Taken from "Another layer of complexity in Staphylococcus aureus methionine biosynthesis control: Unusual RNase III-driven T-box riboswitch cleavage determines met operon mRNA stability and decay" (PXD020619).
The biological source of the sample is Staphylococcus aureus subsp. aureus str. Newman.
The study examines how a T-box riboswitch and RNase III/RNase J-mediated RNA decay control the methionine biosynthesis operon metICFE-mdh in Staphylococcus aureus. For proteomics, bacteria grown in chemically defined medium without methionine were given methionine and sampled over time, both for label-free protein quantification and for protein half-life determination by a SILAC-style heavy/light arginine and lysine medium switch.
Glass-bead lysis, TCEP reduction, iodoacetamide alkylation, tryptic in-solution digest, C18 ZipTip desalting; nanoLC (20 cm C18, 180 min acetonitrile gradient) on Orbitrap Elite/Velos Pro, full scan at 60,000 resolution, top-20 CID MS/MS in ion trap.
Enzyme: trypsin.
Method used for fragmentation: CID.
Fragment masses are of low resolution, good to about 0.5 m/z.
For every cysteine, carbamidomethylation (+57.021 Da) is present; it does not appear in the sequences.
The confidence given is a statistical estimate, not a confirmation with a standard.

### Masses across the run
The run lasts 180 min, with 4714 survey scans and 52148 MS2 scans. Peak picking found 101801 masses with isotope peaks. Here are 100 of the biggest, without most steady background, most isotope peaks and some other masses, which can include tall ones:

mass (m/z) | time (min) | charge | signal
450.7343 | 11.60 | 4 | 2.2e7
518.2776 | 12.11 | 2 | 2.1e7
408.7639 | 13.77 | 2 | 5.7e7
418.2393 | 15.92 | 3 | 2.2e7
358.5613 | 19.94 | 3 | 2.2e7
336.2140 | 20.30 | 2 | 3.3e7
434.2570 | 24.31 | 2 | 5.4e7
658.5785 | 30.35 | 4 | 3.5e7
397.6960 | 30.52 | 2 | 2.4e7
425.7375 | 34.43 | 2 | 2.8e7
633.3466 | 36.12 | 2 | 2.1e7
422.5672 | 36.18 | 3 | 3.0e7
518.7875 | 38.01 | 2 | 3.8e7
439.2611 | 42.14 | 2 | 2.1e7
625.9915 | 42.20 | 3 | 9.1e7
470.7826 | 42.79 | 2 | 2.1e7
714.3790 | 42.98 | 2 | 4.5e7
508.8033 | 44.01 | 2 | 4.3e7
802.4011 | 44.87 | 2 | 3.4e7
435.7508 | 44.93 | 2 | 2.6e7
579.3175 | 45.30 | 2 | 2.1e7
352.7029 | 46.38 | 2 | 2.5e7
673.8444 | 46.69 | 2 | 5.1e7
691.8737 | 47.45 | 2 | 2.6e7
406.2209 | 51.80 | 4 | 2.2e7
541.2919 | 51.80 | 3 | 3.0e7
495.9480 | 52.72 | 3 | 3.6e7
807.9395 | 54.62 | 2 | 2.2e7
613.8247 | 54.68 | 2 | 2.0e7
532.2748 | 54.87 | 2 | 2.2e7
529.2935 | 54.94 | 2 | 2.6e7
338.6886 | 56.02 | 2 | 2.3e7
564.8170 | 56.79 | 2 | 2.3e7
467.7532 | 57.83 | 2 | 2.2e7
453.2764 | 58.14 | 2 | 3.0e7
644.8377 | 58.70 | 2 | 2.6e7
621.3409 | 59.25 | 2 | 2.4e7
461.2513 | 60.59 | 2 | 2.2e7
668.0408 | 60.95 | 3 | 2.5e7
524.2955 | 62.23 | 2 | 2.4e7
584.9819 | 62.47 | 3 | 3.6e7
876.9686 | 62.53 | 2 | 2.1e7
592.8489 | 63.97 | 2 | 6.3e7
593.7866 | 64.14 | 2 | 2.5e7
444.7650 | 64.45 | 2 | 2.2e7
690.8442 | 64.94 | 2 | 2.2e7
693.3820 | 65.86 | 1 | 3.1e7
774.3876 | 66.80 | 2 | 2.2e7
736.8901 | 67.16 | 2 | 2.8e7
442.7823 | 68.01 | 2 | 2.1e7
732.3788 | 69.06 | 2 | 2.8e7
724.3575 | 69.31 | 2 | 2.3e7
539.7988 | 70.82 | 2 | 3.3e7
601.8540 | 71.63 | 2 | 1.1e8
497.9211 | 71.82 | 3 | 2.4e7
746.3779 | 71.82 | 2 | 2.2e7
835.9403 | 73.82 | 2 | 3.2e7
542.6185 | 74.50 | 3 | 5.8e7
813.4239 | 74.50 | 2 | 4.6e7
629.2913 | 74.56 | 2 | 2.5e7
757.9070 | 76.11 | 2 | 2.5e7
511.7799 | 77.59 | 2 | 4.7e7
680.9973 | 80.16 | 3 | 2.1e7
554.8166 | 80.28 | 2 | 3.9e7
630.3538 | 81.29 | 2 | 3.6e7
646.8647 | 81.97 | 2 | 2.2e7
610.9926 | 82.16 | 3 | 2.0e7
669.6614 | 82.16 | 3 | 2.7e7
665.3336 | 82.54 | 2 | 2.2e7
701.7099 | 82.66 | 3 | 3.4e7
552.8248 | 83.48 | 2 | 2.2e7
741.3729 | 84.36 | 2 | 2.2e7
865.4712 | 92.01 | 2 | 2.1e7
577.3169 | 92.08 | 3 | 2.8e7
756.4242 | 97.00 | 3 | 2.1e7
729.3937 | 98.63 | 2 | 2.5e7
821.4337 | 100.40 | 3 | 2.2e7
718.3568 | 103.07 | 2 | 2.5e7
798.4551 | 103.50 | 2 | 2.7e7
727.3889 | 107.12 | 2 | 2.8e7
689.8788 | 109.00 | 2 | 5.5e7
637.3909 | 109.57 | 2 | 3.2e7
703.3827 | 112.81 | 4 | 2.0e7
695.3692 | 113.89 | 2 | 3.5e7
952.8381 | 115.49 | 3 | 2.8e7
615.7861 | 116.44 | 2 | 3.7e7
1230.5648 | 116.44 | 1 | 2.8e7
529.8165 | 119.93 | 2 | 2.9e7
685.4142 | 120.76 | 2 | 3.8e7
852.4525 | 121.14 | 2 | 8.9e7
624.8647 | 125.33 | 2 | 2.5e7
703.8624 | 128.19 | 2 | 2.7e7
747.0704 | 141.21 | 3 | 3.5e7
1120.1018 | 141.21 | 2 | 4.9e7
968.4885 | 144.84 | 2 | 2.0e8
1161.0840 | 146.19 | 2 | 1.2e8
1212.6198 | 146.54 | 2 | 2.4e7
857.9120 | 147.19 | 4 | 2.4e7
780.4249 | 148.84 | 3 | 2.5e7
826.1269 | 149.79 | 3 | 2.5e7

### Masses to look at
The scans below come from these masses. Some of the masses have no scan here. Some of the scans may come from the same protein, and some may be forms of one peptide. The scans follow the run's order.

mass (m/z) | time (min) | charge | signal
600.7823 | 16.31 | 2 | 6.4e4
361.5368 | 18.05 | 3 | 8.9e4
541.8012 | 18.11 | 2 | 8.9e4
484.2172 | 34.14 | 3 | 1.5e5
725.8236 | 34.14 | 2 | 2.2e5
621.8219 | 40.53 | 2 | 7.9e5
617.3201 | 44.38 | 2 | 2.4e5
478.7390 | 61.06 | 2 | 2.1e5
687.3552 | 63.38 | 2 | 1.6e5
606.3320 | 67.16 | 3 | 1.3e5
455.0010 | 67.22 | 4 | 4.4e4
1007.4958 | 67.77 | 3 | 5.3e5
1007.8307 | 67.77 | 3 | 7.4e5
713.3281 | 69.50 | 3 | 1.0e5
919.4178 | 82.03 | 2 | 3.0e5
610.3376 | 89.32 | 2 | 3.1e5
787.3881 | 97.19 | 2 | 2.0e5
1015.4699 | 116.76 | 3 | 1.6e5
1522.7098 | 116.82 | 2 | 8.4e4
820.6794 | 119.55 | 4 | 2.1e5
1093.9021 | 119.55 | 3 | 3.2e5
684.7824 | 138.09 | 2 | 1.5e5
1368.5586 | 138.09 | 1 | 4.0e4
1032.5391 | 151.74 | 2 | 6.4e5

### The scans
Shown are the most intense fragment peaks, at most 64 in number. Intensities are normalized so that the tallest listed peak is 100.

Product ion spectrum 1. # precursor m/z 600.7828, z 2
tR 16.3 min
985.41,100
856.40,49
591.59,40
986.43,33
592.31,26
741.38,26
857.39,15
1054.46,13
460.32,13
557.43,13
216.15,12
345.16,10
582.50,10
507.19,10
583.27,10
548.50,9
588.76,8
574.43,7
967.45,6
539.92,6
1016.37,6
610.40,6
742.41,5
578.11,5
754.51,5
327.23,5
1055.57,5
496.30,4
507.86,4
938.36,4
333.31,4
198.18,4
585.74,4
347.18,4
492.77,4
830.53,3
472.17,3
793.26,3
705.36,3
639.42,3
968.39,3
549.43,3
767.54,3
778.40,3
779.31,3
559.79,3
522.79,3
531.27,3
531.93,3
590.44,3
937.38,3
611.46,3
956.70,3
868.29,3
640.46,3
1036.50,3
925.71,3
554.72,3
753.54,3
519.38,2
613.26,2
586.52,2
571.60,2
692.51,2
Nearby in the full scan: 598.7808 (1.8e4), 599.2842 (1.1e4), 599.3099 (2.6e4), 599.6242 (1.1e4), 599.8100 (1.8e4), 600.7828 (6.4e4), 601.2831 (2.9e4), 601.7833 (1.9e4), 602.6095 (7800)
First choice: SKEDMNYSVK
Confidence: firm, 99%
Explained peaks:
198.18  b2-H2O
216.15  b2
327.23  b3-H2O
333.31  y3
345.16  b3
460.32  b4
496.30  y4
548.50  y9-H2O^2
557.43  y9^2
591.59  precursor-H2O^2
610.40  y5
611.46  y5 M+1
705.36  b6
741.38  y6
742.41  y6 M+1
856.40  y7
857.39  y7 M+1
868.29  b7
937.38  b8-H2O
938.36  b8-NH3
967.45  y8-H2O
985.41  y8
986.43  y8 M+1
1036.50  b9-H2O
1054.46  b9
1055.57  b9 M+1

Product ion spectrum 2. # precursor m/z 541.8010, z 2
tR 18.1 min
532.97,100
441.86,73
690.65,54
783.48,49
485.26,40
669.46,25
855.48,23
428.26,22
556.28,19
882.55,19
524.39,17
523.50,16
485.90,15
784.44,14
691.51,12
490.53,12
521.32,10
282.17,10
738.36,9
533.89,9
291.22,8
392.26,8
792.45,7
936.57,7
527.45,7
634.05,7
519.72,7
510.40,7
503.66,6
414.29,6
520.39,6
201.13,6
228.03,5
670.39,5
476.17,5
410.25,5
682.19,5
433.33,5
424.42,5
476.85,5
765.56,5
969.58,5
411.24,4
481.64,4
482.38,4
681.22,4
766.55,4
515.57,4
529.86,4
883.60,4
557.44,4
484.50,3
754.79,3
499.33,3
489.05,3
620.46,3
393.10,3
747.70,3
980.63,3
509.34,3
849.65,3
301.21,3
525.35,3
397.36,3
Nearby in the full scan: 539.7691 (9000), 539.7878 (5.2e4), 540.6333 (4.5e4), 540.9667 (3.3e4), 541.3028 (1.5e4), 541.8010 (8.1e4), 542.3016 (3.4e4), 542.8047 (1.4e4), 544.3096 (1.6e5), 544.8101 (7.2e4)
First choice: LSVNIQHGSK
Confidence: firm, 99%
Explained peaks:
201.13  b2
282.17  b3-H2O
291.22  y3
392.26  y7^2
397.36  b4-NH3
410.25  y4-H2O
414.29  b4
428.26  y4
441.86  y8^2
485.26  y9^2
509.34  b5-H2O
510.40  b5-NH3
527.45  b5
532.97  precursor-H2O^2
556.28  y5
557.44  y5 M+1
669.46  y6
670.39  y6 M+1
765.56  y7-H2O
783.48  y7
784.44  y7 M+1
792.45  b7
849.65  b8
882.55  y8
883.60  y8 M+1
936.57  b9
969.58  y9

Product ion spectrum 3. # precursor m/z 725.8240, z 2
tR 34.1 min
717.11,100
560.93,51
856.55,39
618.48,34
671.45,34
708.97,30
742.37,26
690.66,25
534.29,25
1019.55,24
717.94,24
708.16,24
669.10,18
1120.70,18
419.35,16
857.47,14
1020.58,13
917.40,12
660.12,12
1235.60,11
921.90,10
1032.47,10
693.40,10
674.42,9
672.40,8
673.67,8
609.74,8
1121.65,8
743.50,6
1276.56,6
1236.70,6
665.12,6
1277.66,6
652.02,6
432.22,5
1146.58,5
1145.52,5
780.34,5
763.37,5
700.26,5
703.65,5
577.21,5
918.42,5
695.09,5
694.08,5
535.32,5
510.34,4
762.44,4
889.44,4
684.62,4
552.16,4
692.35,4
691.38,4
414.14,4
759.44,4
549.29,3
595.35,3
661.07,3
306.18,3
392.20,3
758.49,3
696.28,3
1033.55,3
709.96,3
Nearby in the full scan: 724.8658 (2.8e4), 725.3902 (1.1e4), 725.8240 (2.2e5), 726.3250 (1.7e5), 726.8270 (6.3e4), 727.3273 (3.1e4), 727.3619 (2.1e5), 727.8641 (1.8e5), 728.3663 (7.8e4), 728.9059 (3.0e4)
First choice: NTDTYNAHDIMR
Confidence: firm, 99%
Explained peaks:
306.18  y2
414.14  b4-H2O
419.35  y3
432.22  b4
510.34  y8^2
534.29  y4
535.32  y4 M+1
560.93  y9^2
577.21  b5-H2O
595.35  b5
618.48  y10^2
669.10  y11^2
671.45  y5
672.40  y5 M+1
691.38  b6-H2O
692.35  b6-NH3
717.11  precursor-H2O^2
742.37  y6
743.50  y6 M+1
762.44  b7-H2O
763.37  b7-NH3
780.34  b7
856.55  y7
857.47  y7 M+1
889.44  a8
917.40  b8
918.42  b8 M+1
1019.55  y8
1020.58  y8 M+1
1032.47  b9
1033.55  b9 M+1
1120.70  y9
1121.65  y9 M+1
1145.52  b10
1235.60  y10
1236.70  y10 M+1
1276.56  b11
1277.66  b11 M+1

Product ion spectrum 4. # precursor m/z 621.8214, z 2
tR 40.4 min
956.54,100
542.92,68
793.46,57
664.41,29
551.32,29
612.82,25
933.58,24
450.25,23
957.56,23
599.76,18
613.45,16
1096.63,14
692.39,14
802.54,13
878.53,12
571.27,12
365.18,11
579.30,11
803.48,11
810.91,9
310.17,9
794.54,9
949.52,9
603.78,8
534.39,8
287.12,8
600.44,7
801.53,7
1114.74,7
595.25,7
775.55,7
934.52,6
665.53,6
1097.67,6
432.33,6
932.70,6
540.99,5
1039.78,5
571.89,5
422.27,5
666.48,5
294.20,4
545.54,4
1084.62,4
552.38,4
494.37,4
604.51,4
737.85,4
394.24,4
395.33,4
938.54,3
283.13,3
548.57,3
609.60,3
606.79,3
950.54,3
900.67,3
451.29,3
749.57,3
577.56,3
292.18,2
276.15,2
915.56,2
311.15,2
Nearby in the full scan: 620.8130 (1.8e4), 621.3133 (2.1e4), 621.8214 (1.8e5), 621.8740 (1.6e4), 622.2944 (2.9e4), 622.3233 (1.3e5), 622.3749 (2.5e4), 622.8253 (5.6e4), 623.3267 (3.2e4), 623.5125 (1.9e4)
First choice: TGKYELGEAFK
Confidence: firm, 99%
Explained peaks:
287.12  b3
294.20  y2
365.18  y3
422.27  a4
432.33  b4-H2O
450.25  b4
451.29  b4 M+1
494.37  y4
542.92  y9^2
551.32  y5
552.38  y5 M+1
571.27  y10^2
579.30  b5
612.82  precursor-H2O^2
664.41  y6
665.53  y6 M+1
692.39  b6
749.57  b7
793.46  y7
794.54  y7 M+1
878.53  b8
938.54  y8-H2O
949.52  b9
950.54  b9 M+1
956.54  y8
957.56  y8 M+1
1084.62  y9
1096.63  b10
1097.67  b10 M+1

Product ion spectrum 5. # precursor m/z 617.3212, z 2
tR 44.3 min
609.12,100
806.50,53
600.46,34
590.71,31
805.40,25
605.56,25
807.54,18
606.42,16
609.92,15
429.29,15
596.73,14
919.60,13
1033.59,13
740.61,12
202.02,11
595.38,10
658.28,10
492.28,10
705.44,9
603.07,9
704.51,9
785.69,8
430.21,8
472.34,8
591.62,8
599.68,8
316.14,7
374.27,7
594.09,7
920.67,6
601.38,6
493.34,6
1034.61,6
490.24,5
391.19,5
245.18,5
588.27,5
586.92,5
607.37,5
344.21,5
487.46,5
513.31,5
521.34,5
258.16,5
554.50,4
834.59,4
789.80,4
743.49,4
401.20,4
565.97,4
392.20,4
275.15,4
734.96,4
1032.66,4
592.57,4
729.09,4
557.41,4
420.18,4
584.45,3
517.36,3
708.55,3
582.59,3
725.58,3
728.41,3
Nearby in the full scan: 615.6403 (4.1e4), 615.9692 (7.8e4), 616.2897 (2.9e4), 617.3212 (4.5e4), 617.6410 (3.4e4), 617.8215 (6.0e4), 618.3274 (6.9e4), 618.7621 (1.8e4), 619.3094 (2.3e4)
First choice: NSNITVLTDEK
Confidence: firm, 99%
Explained peaks:
202.02  b2
258.16  y2-H2O
316.14  b3
374.27  y3-NH3
391.19  y3
401.20  a4
429.29  b4
492.28  y4
513.31  b5-NH3
588.27  y5-NH3
605.56  y5
704.51  y6
725.58  b7-NH3
805.40  y7
1032.66  y9

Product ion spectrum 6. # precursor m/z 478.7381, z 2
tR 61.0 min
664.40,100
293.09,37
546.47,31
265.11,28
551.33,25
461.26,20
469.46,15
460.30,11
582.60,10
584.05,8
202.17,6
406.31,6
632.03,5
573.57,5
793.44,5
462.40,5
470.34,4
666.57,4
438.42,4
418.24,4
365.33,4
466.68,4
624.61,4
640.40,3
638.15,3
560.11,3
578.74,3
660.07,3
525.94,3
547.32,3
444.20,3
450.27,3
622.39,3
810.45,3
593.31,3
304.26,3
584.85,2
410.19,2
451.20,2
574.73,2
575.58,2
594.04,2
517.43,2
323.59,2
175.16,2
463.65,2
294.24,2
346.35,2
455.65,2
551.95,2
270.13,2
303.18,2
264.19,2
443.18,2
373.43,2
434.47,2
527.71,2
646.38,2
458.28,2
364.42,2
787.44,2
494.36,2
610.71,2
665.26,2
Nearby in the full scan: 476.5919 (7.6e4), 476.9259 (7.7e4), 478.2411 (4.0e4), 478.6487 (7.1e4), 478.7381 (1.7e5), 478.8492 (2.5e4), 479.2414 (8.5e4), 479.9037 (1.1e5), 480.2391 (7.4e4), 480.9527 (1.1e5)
Compared with scan 4, this peptide measures about 286.17 Da lighter. The peaks in common include scan 4's y3, y5, y6 and y7. Moved by the same mass: scan 4's b5 to 293.09 (b2 here), b6 to 406.31 (b3 here), b10 to 810.45 (b7 here).
First choice: YELGEAFK
Confidence: firm, 99%
Explained peaks:
265.11  a2
293.09  b2
365.33  y3
406.31  b3
469.46  precursor-H2O^2
551.33  y5
664.40  y6
665.26  y6 M+1
793.44  y7
810.45  b7

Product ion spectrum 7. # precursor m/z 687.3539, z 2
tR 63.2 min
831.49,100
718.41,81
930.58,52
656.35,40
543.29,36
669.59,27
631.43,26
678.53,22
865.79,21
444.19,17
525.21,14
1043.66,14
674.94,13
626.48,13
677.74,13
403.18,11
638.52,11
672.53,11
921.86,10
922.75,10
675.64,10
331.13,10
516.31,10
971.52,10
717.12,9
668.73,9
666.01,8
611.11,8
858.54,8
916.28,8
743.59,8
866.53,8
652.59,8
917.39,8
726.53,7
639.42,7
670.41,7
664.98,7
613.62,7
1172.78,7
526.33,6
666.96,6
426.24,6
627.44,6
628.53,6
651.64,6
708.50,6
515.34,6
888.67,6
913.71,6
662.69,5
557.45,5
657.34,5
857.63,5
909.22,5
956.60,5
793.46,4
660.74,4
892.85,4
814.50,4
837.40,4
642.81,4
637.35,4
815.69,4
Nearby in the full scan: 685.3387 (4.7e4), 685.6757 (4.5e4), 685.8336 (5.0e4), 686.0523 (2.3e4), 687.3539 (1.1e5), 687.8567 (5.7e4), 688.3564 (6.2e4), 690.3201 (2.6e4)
First choice: NSELVISDINNR
Confidence: firm, 99%
Explained peaks:
331.13  b3
403.18  y3
426.24  b4-H2O
444.19  b4
515.34  a5
516.31  y4
525.21  b5-H2O
543.29  b5
631.43  y5
656.35  b6
657.34  b6 M+1
678.53  precursor-H2O^2
718.41  y6
726.53  b7-NH3
814.50  y7-NH3
831.49  y7
858.54  b8
930.58  y8
971.52  b9
1043.66  y9
1172.78  y10

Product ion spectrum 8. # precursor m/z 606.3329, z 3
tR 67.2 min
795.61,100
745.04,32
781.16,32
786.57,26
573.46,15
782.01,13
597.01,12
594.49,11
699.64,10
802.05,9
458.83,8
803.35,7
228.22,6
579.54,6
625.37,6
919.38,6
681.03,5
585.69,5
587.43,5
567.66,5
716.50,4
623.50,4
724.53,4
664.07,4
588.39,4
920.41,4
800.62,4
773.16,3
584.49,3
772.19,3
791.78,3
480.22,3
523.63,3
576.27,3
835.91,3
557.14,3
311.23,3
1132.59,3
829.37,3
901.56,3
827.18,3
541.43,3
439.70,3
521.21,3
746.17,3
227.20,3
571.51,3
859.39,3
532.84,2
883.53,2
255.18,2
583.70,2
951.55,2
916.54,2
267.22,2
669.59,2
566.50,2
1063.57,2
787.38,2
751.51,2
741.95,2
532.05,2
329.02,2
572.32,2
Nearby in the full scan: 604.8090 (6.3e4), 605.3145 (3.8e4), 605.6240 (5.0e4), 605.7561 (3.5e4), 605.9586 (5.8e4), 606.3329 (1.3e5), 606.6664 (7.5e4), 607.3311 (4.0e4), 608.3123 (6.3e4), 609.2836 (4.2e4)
First choice: VKTGADLTDLSHVYVAK
Confidence: firm, 99%
Explained peaks:
228.22  b2
458.83  y8^2
480.22  y4
573.46  y16^3
579.54  y5
623.50  y11^2
669.59  b13^2
681.03  y12^2
699.64  y6-NH3
745.04  y14^2
795.61  y15^2
800.62  b15^2
901.56  b9
916.54  y8
1132.59  y10

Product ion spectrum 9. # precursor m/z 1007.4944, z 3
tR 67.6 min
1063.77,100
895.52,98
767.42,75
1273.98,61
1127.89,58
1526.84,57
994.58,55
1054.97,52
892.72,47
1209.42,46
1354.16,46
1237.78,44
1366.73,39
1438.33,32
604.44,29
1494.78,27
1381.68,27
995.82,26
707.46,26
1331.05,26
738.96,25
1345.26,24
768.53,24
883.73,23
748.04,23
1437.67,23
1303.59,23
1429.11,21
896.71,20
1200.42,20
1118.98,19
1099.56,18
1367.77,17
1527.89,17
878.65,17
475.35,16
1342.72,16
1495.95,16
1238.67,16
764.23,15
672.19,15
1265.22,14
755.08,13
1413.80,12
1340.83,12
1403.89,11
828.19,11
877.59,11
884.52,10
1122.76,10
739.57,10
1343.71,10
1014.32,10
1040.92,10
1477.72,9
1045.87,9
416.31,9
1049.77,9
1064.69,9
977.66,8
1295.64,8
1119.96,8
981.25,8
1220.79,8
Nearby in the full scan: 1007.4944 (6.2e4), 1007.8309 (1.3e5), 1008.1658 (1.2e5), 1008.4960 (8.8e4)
First choice: NTVTPTKVEENEAIQEDQVQYENTLK
Confidence: firm, 99%
Explained peaks:
416.31  b4
475.35  y4
604.44  y5
672.19  b12^2
707.46  b13^2
748.04  y12^2
755.08  b14-H2O^2
764.23  b14^2
767.42  y6
768.53  y6 M+1
828.19  b15^2
883.73  b16-H2O^2
892.72  b16^2
895.52  y7
896.71  y7 M+1
994.58  y8
1014.32  b18^2
1063.77  b19^2
1099.56  b10
1122.76  y9
1127.89  b20^2
1209.42  b21^2
1237.78  y10
1238.67  y10 M+1
1273.98  b22^2
1342.72  b12
1343.71  b12 M+1
1366.73  y11
1367.77  y11 M+1
1413.80  b13
1437.67  b25^2
1477.72  y12-NH3
1494.78  y12
1495.95  y12 M+1
1526.84  b14
1527.89  b14 M+1

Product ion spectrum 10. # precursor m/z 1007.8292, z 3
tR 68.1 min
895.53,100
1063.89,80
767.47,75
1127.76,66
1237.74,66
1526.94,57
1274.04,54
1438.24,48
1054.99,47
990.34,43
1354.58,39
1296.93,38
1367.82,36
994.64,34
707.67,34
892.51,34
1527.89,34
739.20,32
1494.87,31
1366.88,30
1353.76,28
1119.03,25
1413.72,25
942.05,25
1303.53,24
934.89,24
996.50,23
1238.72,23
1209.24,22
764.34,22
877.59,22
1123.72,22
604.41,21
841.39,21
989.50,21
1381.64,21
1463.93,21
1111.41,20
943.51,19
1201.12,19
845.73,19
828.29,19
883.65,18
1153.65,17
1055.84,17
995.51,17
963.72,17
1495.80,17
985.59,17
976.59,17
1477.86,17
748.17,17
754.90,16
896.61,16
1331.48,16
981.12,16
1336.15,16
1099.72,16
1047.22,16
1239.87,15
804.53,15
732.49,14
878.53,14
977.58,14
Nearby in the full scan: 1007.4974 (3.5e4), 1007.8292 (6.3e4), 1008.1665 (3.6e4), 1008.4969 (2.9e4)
First choice: NTVTPTKVEENEAIQEDQVQYENTLK via the M+1 peak
Confidence: tentative, 50%
Other candidates: NTVTPTKVEEN[Deamidated]EAIQEDQVQYENTLK - speculative, 20%; NTVTPTKVEENEAIQEDQ[Deamidated]VQYENTLK - speculative, 15%
Explained peaks for the first candidate:
604.41  y5
707.67  b13^2
748.17  y12^2
764.34  b14^2
767.47  y6
804.53  y13^2
828.29  b15^2
877.59  y7-H2O
883.65  b16-H2O^2
892.51  b16^2
895.53  y7
896.61  y7 M+1
976.59  y8-H2O
994.64  y8
995.51  y8 M+1
1063.89  b19^2
1099.72  b10
1127.76  b20^2
1209.24  b21^2
1237.74  y10
1238.72  y10 M+1
1274.04  b22^2
1303.53  y22^2
1353.76  y23^2
1366.88  y11
1413.72  b13
1494.87  y12
1495.80  y12 M+1
1526.94  b14
1527.89  b14 M+1

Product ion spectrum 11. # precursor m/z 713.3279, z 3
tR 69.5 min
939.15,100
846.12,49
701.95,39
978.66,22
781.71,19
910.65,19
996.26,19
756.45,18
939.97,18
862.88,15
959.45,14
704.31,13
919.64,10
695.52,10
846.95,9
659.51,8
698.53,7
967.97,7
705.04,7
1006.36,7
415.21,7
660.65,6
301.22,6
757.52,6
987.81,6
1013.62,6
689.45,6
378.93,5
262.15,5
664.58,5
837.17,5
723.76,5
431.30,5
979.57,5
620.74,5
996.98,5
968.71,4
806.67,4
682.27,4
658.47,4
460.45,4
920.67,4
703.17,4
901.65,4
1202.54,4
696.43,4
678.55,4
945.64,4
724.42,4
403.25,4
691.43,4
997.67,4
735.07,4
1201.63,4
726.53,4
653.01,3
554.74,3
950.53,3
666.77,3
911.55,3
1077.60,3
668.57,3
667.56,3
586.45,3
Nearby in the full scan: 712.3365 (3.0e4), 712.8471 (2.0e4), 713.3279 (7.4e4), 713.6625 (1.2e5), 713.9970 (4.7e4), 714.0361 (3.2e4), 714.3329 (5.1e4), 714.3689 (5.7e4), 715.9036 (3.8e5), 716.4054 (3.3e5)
First choice: FNGEEDNSYYYPVIKDGK
Confidence: firm, 99%
Explained peaks:
262.15  b2
431.30  b4-NH3
659.51  y6
756.45  y7
757.52  y7 M+1
781.71  y13^2
846.12  y14^2
910.65  y15^2 or b15^2
919.64  y8
920.67  y8 M+1
939.15  y16^2
967.97  b16^2
996.26  y17^2

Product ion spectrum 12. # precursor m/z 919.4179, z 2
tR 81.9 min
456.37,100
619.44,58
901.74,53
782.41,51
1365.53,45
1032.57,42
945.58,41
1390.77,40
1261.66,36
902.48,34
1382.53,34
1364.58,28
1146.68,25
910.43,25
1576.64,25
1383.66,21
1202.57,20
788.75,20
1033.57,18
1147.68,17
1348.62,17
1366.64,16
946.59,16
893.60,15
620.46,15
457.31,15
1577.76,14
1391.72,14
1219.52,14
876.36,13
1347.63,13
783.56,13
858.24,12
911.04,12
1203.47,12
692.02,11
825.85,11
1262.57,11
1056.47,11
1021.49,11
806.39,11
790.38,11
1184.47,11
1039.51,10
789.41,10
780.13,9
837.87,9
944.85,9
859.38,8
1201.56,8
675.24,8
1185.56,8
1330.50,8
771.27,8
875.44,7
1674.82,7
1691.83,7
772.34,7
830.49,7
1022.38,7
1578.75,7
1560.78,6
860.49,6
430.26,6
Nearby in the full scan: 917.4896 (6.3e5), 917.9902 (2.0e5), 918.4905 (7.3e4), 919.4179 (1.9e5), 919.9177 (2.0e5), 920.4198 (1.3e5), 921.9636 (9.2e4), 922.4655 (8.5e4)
First choice: FNGEEDNSYYYPVIK
Confidence: firm, 99%
Explained peaks:
430.26  b4-H2O
456.37  y4
457.31  y4 M+1
619.44  y5
620.46  y5 M+1
675.24  b6-NH3
782.41  y6
783.56  y6 M+1
806.39  b7
875.44  b8-H2O
876.36  b8-NH3
910.43  precursor-H2O^2
945.58  y7
946.59  y7 M+1
1032.57  y8
1033.57  y8 M+1
1039.51  b9-NH3
1056.47  b9
1146.68  y9
1147.68  y9 M+1
1201.56  b10-H2O
1202.57  b10-NH3
1203.47  b10-NH3 M+1
1219.52  b10
1261.66  y10
1262.57  y10 M+1
1364.58  b11-H2O
1365.53  b11-NH3
1366.64  b11-NH3 M+1
1382.53  b11
1383.66  b11 M+1
1390.77  y11
1391.72  y11 M+1
1560.78  b13-H2O
1576.64  y13
1577.76  y13 M+1
1674.82  b14-NH3
1691.83  b14

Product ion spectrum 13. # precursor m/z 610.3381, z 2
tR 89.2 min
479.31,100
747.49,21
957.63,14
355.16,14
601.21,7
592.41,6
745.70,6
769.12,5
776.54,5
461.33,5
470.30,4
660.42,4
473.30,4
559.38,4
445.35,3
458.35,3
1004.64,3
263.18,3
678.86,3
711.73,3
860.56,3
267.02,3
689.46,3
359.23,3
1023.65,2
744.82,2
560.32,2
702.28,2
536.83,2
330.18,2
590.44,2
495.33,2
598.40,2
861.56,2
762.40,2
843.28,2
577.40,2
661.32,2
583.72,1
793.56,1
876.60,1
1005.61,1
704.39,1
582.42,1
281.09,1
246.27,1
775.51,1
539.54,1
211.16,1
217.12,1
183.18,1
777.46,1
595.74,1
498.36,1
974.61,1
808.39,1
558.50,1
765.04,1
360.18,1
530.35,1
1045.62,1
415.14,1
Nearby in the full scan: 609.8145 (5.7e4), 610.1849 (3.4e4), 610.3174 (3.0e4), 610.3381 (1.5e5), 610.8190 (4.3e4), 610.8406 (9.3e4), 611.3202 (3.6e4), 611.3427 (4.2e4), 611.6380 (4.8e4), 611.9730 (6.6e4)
First choice: FDPISTTVLAR
Confidence: firm, 99%
Explained peaks:
263.18  b2
359.23  y3
445.35  a4
458.35  y4
470.30  y9-H2O^2
473.30  b4
479.31  y9^2
536.83  y10^2
559.38  y5
560.32  b5
660.42  y6
747.49  y7
860.56  y8
957.63  y9

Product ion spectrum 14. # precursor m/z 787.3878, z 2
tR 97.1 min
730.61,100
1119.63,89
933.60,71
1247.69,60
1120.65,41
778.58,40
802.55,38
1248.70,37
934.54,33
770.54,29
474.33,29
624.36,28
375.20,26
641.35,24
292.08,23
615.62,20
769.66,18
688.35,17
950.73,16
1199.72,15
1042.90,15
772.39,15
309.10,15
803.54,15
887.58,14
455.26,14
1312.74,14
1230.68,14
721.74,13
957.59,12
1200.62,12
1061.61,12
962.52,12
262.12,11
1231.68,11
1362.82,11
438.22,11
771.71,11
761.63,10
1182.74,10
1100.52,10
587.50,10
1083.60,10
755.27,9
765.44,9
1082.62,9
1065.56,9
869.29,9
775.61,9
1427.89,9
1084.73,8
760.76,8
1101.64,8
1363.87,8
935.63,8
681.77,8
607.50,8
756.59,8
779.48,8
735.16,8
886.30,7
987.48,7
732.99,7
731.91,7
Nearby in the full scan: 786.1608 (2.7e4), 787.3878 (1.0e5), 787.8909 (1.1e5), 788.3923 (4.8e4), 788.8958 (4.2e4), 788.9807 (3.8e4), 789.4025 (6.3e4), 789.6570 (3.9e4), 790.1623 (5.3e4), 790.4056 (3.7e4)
First choice: NPDQWMNTIVIDK
Confidence: firm, 99%
Explained peaks:
262.12  y2
309.10  b3-H2O
375.20  y3
438.22  b4-NH3
455.26  b4
474.33  y4
587.50  y5
624.36  b5-NH3 or y10^2
641.35  b5
681.77  y11^2
688.35  y6
730.61  y12^2
755.27  b6-NH3
772.39  b6
778.58  precursor-H2O^2
802.55  y7
803.54  y7 M+1
869.29  b7-NH3
886.30  b7
933.60  y8
934.54  y8 M+1
987.48  b8
1082.62  b9-H2O
1083.60  b9-NH3
1100.52  b9
1119.63  y9
1120.65  y9 M+1
1199.72  b10
1200.62  b10 M+1
1230.68  y10-NH3
1231.68  y10-NH3 M+1
1247.69  y10
1248.70  y10 M+1
1312.74  b11
1362.82  y11
1363.87  y11 M+1

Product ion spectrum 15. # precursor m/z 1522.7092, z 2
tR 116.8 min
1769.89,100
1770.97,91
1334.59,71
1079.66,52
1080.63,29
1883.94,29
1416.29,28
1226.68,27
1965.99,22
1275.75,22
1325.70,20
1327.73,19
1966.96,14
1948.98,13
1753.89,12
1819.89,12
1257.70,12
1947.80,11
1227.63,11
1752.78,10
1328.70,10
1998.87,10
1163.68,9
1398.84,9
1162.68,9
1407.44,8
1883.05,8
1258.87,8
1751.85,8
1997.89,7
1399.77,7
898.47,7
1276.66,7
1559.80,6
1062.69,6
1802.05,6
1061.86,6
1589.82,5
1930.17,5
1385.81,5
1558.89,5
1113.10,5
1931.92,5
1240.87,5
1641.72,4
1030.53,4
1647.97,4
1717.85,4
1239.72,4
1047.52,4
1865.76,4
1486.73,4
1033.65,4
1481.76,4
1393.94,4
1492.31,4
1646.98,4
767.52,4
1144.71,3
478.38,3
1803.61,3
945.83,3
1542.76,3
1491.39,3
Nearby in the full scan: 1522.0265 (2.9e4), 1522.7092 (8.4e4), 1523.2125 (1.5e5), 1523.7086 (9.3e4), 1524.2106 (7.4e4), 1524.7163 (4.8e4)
First choice: TLYPEVSEQDLPNCATFPNQMIEYGK
Confidence: good, 90%
Explained peaks:
478.38  y4-H2O
1030.53  b9-NH3
1047.52  b9
1062.69  y9-NH3
1079.66  y9
1080.63  y9 M+1
1144.71  b10-H2O
1162.68  b10
1226.68  y10
1227.63  y10 M+1
1257.70  b11-H2O
1258.87  b11-H2O M+1
1275.75  b11
1276.66  b11 M+1
1327.73  y11
1328.70  y11 M+1
1334.59  y23^2
1398.84  y12
1399.77  y12 M+1
1486.73  b13
1558.89  y13
1646.98  b14
1647.97  b14 M+1
1717.85  b15
1751.85  y15-H2O
1752.78  y15-NH3
1753.89  y15-NH3 M+1
1769.89  y15
1770.97  y15 M+1
1802.05  b16-NH3
1883.05  y16
1965.99  b17
1966.96  b17 M+1
1997.89  y17
1998.87  y17 M+1

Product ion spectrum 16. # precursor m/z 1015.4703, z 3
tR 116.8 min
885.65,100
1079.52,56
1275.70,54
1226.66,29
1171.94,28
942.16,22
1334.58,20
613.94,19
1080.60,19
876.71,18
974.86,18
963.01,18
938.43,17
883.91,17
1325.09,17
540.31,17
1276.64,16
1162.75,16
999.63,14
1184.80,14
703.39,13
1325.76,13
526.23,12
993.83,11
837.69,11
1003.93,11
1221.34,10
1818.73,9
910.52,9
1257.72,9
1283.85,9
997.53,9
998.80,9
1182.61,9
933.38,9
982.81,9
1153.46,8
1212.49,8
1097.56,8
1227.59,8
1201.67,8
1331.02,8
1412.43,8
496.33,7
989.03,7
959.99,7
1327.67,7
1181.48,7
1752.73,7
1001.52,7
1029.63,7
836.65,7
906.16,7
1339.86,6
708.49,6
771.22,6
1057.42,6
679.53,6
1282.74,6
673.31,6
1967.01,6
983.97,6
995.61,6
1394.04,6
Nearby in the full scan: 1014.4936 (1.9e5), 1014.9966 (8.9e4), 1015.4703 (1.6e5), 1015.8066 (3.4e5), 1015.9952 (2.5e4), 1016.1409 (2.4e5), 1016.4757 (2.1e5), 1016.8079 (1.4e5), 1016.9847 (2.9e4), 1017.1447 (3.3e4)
Same neutral mass as scan 15, in a different charge state and at about the same time. The peaks in common include scan 15's b11, y9, y10, y11 and y23^2.
First choice: TLYPEVSEQDLPNCATFPNQMIEYGK
Confidence: good, 90%
Explained peaks:
496.33  y4
540.31  y9^2
613.94  y10^2
703.39  b6
885.65  y15^2
942.16  y16^2
999.63  y17^2
1029.63  b9-H2O
1079.52  y9
1080.60  y9 M+1
1153.46  b20^2
1162.75  y20-H2O^2 or b10
1171.94  y20^2
1221.34  y21^2
1226.66  y10
1227.59  y10 M+1
1257.72  b11-H2O
1275.70  b11
1276.64  b11 M+1
1327.67  y11
1334.58  y23^2
1339.86  b23^2
1412.43  b24-H2O^2
1818.73  b16

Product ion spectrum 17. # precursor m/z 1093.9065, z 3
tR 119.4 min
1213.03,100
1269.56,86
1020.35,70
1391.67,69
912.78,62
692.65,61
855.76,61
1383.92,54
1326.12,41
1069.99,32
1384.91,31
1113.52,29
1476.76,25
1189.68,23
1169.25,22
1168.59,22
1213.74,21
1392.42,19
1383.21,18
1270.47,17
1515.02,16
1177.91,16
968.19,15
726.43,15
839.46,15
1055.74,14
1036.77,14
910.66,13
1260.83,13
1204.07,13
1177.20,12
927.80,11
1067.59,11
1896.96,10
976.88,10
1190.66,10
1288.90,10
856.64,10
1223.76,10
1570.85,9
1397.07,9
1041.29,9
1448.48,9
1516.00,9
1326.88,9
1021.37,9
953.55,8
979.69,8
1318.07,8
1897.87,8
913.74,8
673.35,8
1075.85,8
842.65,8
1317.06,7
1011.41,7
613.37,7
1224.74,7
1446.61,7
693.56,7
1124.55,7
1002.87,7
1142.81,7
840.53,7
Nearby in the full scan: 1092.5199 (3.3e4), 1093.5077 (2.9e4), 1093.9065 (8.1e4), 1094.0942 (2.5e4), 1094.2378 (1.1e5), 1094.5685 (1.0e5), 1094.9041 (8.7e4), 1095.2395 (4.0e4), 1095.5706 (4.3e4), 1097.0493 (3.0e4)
First choice: DNVGIMILAQSVSQNPNDPHLGHALAVVGNAK
Confidence: firm, 99%
Explained peaks:
613.37  b6-NH3
692.65  y14^2
726.43  b7-NH3
839.46  b8-NH3
840.53  b8-NH3 M+1
842.65  y9
855.76  y17^2
912.78  y18^2
976.88  y19^2
979.69  y10
1020.35  y20^2
1036.77  y11
1055.74  b10 or y31^3
1069.99  y21^2
1113.52  y22^2 or b21-H2O^2
1124.55  b11-H2O
1177.20  y23^2
1213.03  y24^2
1213.74  a12
1223.76  b12-H2O
1224.74  b12-H2O M+1
1269.56  y25^2
1326.12  y26^2
1383.92  y14
1384.91  y14 M+1
1391.67  y27^2
1397.07  b27^2
1446.61  b28^2
1476.76  y29^2
1570.85  b15
1896.96  b18
1897.87  b18 M+1

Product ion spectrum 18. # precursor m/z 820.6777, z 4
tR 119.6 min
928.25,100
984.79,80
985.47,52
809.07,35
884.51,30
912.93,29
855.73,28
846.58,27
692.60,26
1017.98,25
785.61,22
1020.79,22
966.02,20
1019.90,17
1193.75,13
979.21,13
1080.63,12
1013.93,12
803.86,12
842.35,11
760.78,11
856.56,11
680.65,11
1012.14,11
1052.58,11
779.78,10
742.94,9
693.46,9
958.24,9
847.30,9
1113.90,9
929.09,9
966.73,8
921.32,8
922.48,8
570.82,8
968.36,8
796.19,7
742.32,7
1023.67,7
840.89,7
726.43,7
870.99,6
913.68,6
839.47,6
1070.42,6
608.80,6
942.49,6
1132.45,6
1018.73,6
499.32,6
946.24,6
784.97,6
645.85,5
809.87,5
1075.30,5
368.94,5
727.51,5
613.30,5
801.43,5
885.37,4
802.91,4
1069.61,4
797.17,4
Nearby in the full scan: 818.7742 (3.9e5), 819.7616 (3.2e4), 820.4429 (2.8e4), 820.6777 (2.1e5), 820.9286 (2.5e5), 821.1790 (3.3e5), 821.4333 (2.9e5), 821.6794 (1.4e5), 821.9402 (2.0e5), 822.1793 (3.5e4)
The same neutral mass as scan 17, in a different charge state and at about the same time. The peaks in common include scan 17's y9, y14^2, y17^2, y18^2, y20^2 and y21^2.
First choice: DNVGIMILAQSVSQNPNDPHLGHALAVVGNAK
Confidence: good, 90%
Explained peaks:
368.94  b4-NH3
499.32  b5
692.60  y14^2
809.07  y24^3
842.35  y9
846.58  y25^3 or y17-H2O^2
855.73  y17^2
912.93  y18^2
928.25  y27^3
984.79  y29^3
1019.90  y20^2
1069.61  y21^2
1132.45  y12-NH3

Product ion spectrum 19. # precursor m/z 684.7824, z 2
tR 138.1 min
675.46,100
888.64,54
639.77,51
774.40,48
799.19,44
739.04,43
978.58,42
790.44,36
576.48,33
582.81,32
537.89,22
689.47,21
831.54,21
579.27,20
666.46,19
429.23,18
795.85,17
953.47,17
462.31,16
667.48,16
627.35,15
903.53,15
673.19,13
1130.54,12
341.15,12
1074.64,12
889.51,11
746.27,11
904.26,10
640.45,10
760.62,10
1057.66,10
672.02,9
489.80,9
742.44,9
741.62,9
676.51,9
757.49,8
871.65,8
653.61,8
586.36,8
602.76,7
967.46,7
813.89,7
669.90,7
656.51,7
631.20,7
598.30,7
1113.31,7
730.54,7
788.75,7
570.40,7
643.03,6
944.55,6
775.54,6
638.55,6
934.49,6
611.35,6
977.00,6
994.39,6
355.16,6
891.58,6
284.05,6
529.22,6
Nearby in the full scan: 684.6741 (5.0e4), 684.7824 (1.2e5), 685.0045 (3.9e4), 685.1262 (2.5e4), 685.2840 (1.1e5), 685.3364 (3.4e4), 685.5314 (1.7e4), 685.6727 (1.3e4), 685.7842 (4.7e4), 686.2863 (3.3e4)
First choice: DYNWYGSMIGY
Confidence: good, 90%
Explained peaks:
570.40  y5
579.27  b4
627.35  y6
675.46  precursor-H2O^2
742.44  b5
790.44  y7
1130.54  b9

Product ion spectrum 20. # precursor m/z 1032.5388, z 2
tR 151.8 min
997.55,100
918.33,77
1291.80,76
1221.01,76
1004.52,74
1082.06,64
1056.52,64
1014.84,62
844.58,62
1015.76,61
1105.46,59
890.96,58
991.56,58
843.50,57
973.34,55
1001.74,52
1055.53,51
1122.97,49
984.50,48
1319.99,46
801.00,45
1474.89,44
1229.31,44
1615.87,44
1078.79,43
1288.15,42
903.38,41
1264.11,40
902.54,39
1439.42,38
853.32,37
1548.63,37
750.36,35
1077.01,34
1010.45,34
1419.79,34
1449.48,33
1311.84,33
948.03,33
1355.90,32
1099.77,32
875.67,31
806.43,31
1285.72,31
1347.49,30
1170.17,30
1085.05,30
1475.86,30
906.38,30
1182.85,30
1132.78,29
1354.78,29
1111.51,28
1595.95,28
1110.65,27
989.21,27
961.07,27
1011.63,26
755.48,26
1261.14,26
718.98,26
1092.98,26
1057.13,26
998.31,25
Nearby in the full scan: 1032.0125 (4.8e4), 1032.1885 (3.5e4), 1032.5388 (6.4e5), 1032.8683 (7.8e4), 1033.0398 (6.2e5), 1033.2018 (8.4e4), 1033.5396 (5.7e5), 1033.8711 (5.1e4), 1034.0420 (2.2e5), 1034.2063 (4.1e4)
First choice: not identified

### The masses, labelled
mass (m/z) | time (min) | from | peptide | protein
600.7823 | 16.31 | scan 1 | SKEDMNYSVK | sspB
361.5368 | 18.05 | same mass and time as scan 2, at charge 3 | LSVNIQHGSK | mreC
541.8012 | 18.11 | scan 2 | LSVNIQHGSK | mreC
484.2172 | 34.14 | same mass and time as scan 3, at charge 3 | NTDTYNAHDIMR | sspB
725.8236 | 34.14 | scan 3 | NTDTYNAHDIMR | sspB
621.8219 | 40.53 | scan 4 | TGKYELGEAFK | sspB
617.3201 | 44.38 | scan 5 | NSNITVLTDEK | sspB
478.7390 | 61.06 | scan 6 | YELGEAFK | sspB
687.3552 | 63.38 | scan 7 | NSELVISDINNR | mreC
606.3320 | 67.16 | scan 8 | VKTGADLTDLSHVYVAK | mreC
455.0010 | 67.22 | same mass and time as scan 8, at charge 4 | VKTGADLTDLSHVYVAK | mreC
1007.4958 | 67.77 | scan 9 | NTVTPTKVEENEAIQEDQVQYENTLK | sspB
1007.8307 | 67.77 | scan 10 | NTVTPTKVEENEAIQEDQVQYENTLK via the M+1 peak (only a guess) | sspB, if the peptide is right
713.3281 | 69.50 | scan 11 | FNGEEDNSYYYPVIKDGK | sspB
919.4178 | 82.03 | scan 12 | FNGEEDNSYYYPVIK | sspB
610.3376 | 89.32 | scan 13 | FDPISTTVLAR | mreC
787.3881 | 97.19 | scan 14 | NPDQWMNTIVIDK | mreC
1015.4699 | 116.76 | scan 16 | TLYPEVSEQDLPNCATFPNQMIEYGK | a variant or close relative of sspB
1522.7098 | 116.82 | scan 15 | TLYPEVSEQDLPNCATFPNQMIEYGK | a variant or close relative of sspB
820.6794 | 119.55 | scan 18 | DNVGIMILAQSVSQNPNDPHLGHALAVVGNAK | sspB
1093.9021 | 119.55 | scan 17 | DNVGIMILAQSVSQNPNDPHLGHALAVVGNAK | sspB
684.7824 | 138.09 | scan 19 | DYNWYGSMIGY | sspB
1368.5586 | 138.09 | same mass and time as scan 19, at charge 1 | DYNWYGSMIGY | sspB
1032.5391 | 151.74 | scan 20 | unlabelled | -

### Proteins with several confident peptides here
- Scans 1, 3, 4, 5, 6, 9, 11, 12, 15, 16, 17, 18 and 19: 11 peptides of Staphopain B (sspB, Q99V46) or of its close relatives. Scan 10 may belong here too.
- Scans 2, 7, 8, 13 and 14: 5 peptides of Cell shape-determining protein MreC (mreC, A0A0H3KD55). These scans cover residues 107-130, 174-183, 196-207 and 250-266 of its 280 residues.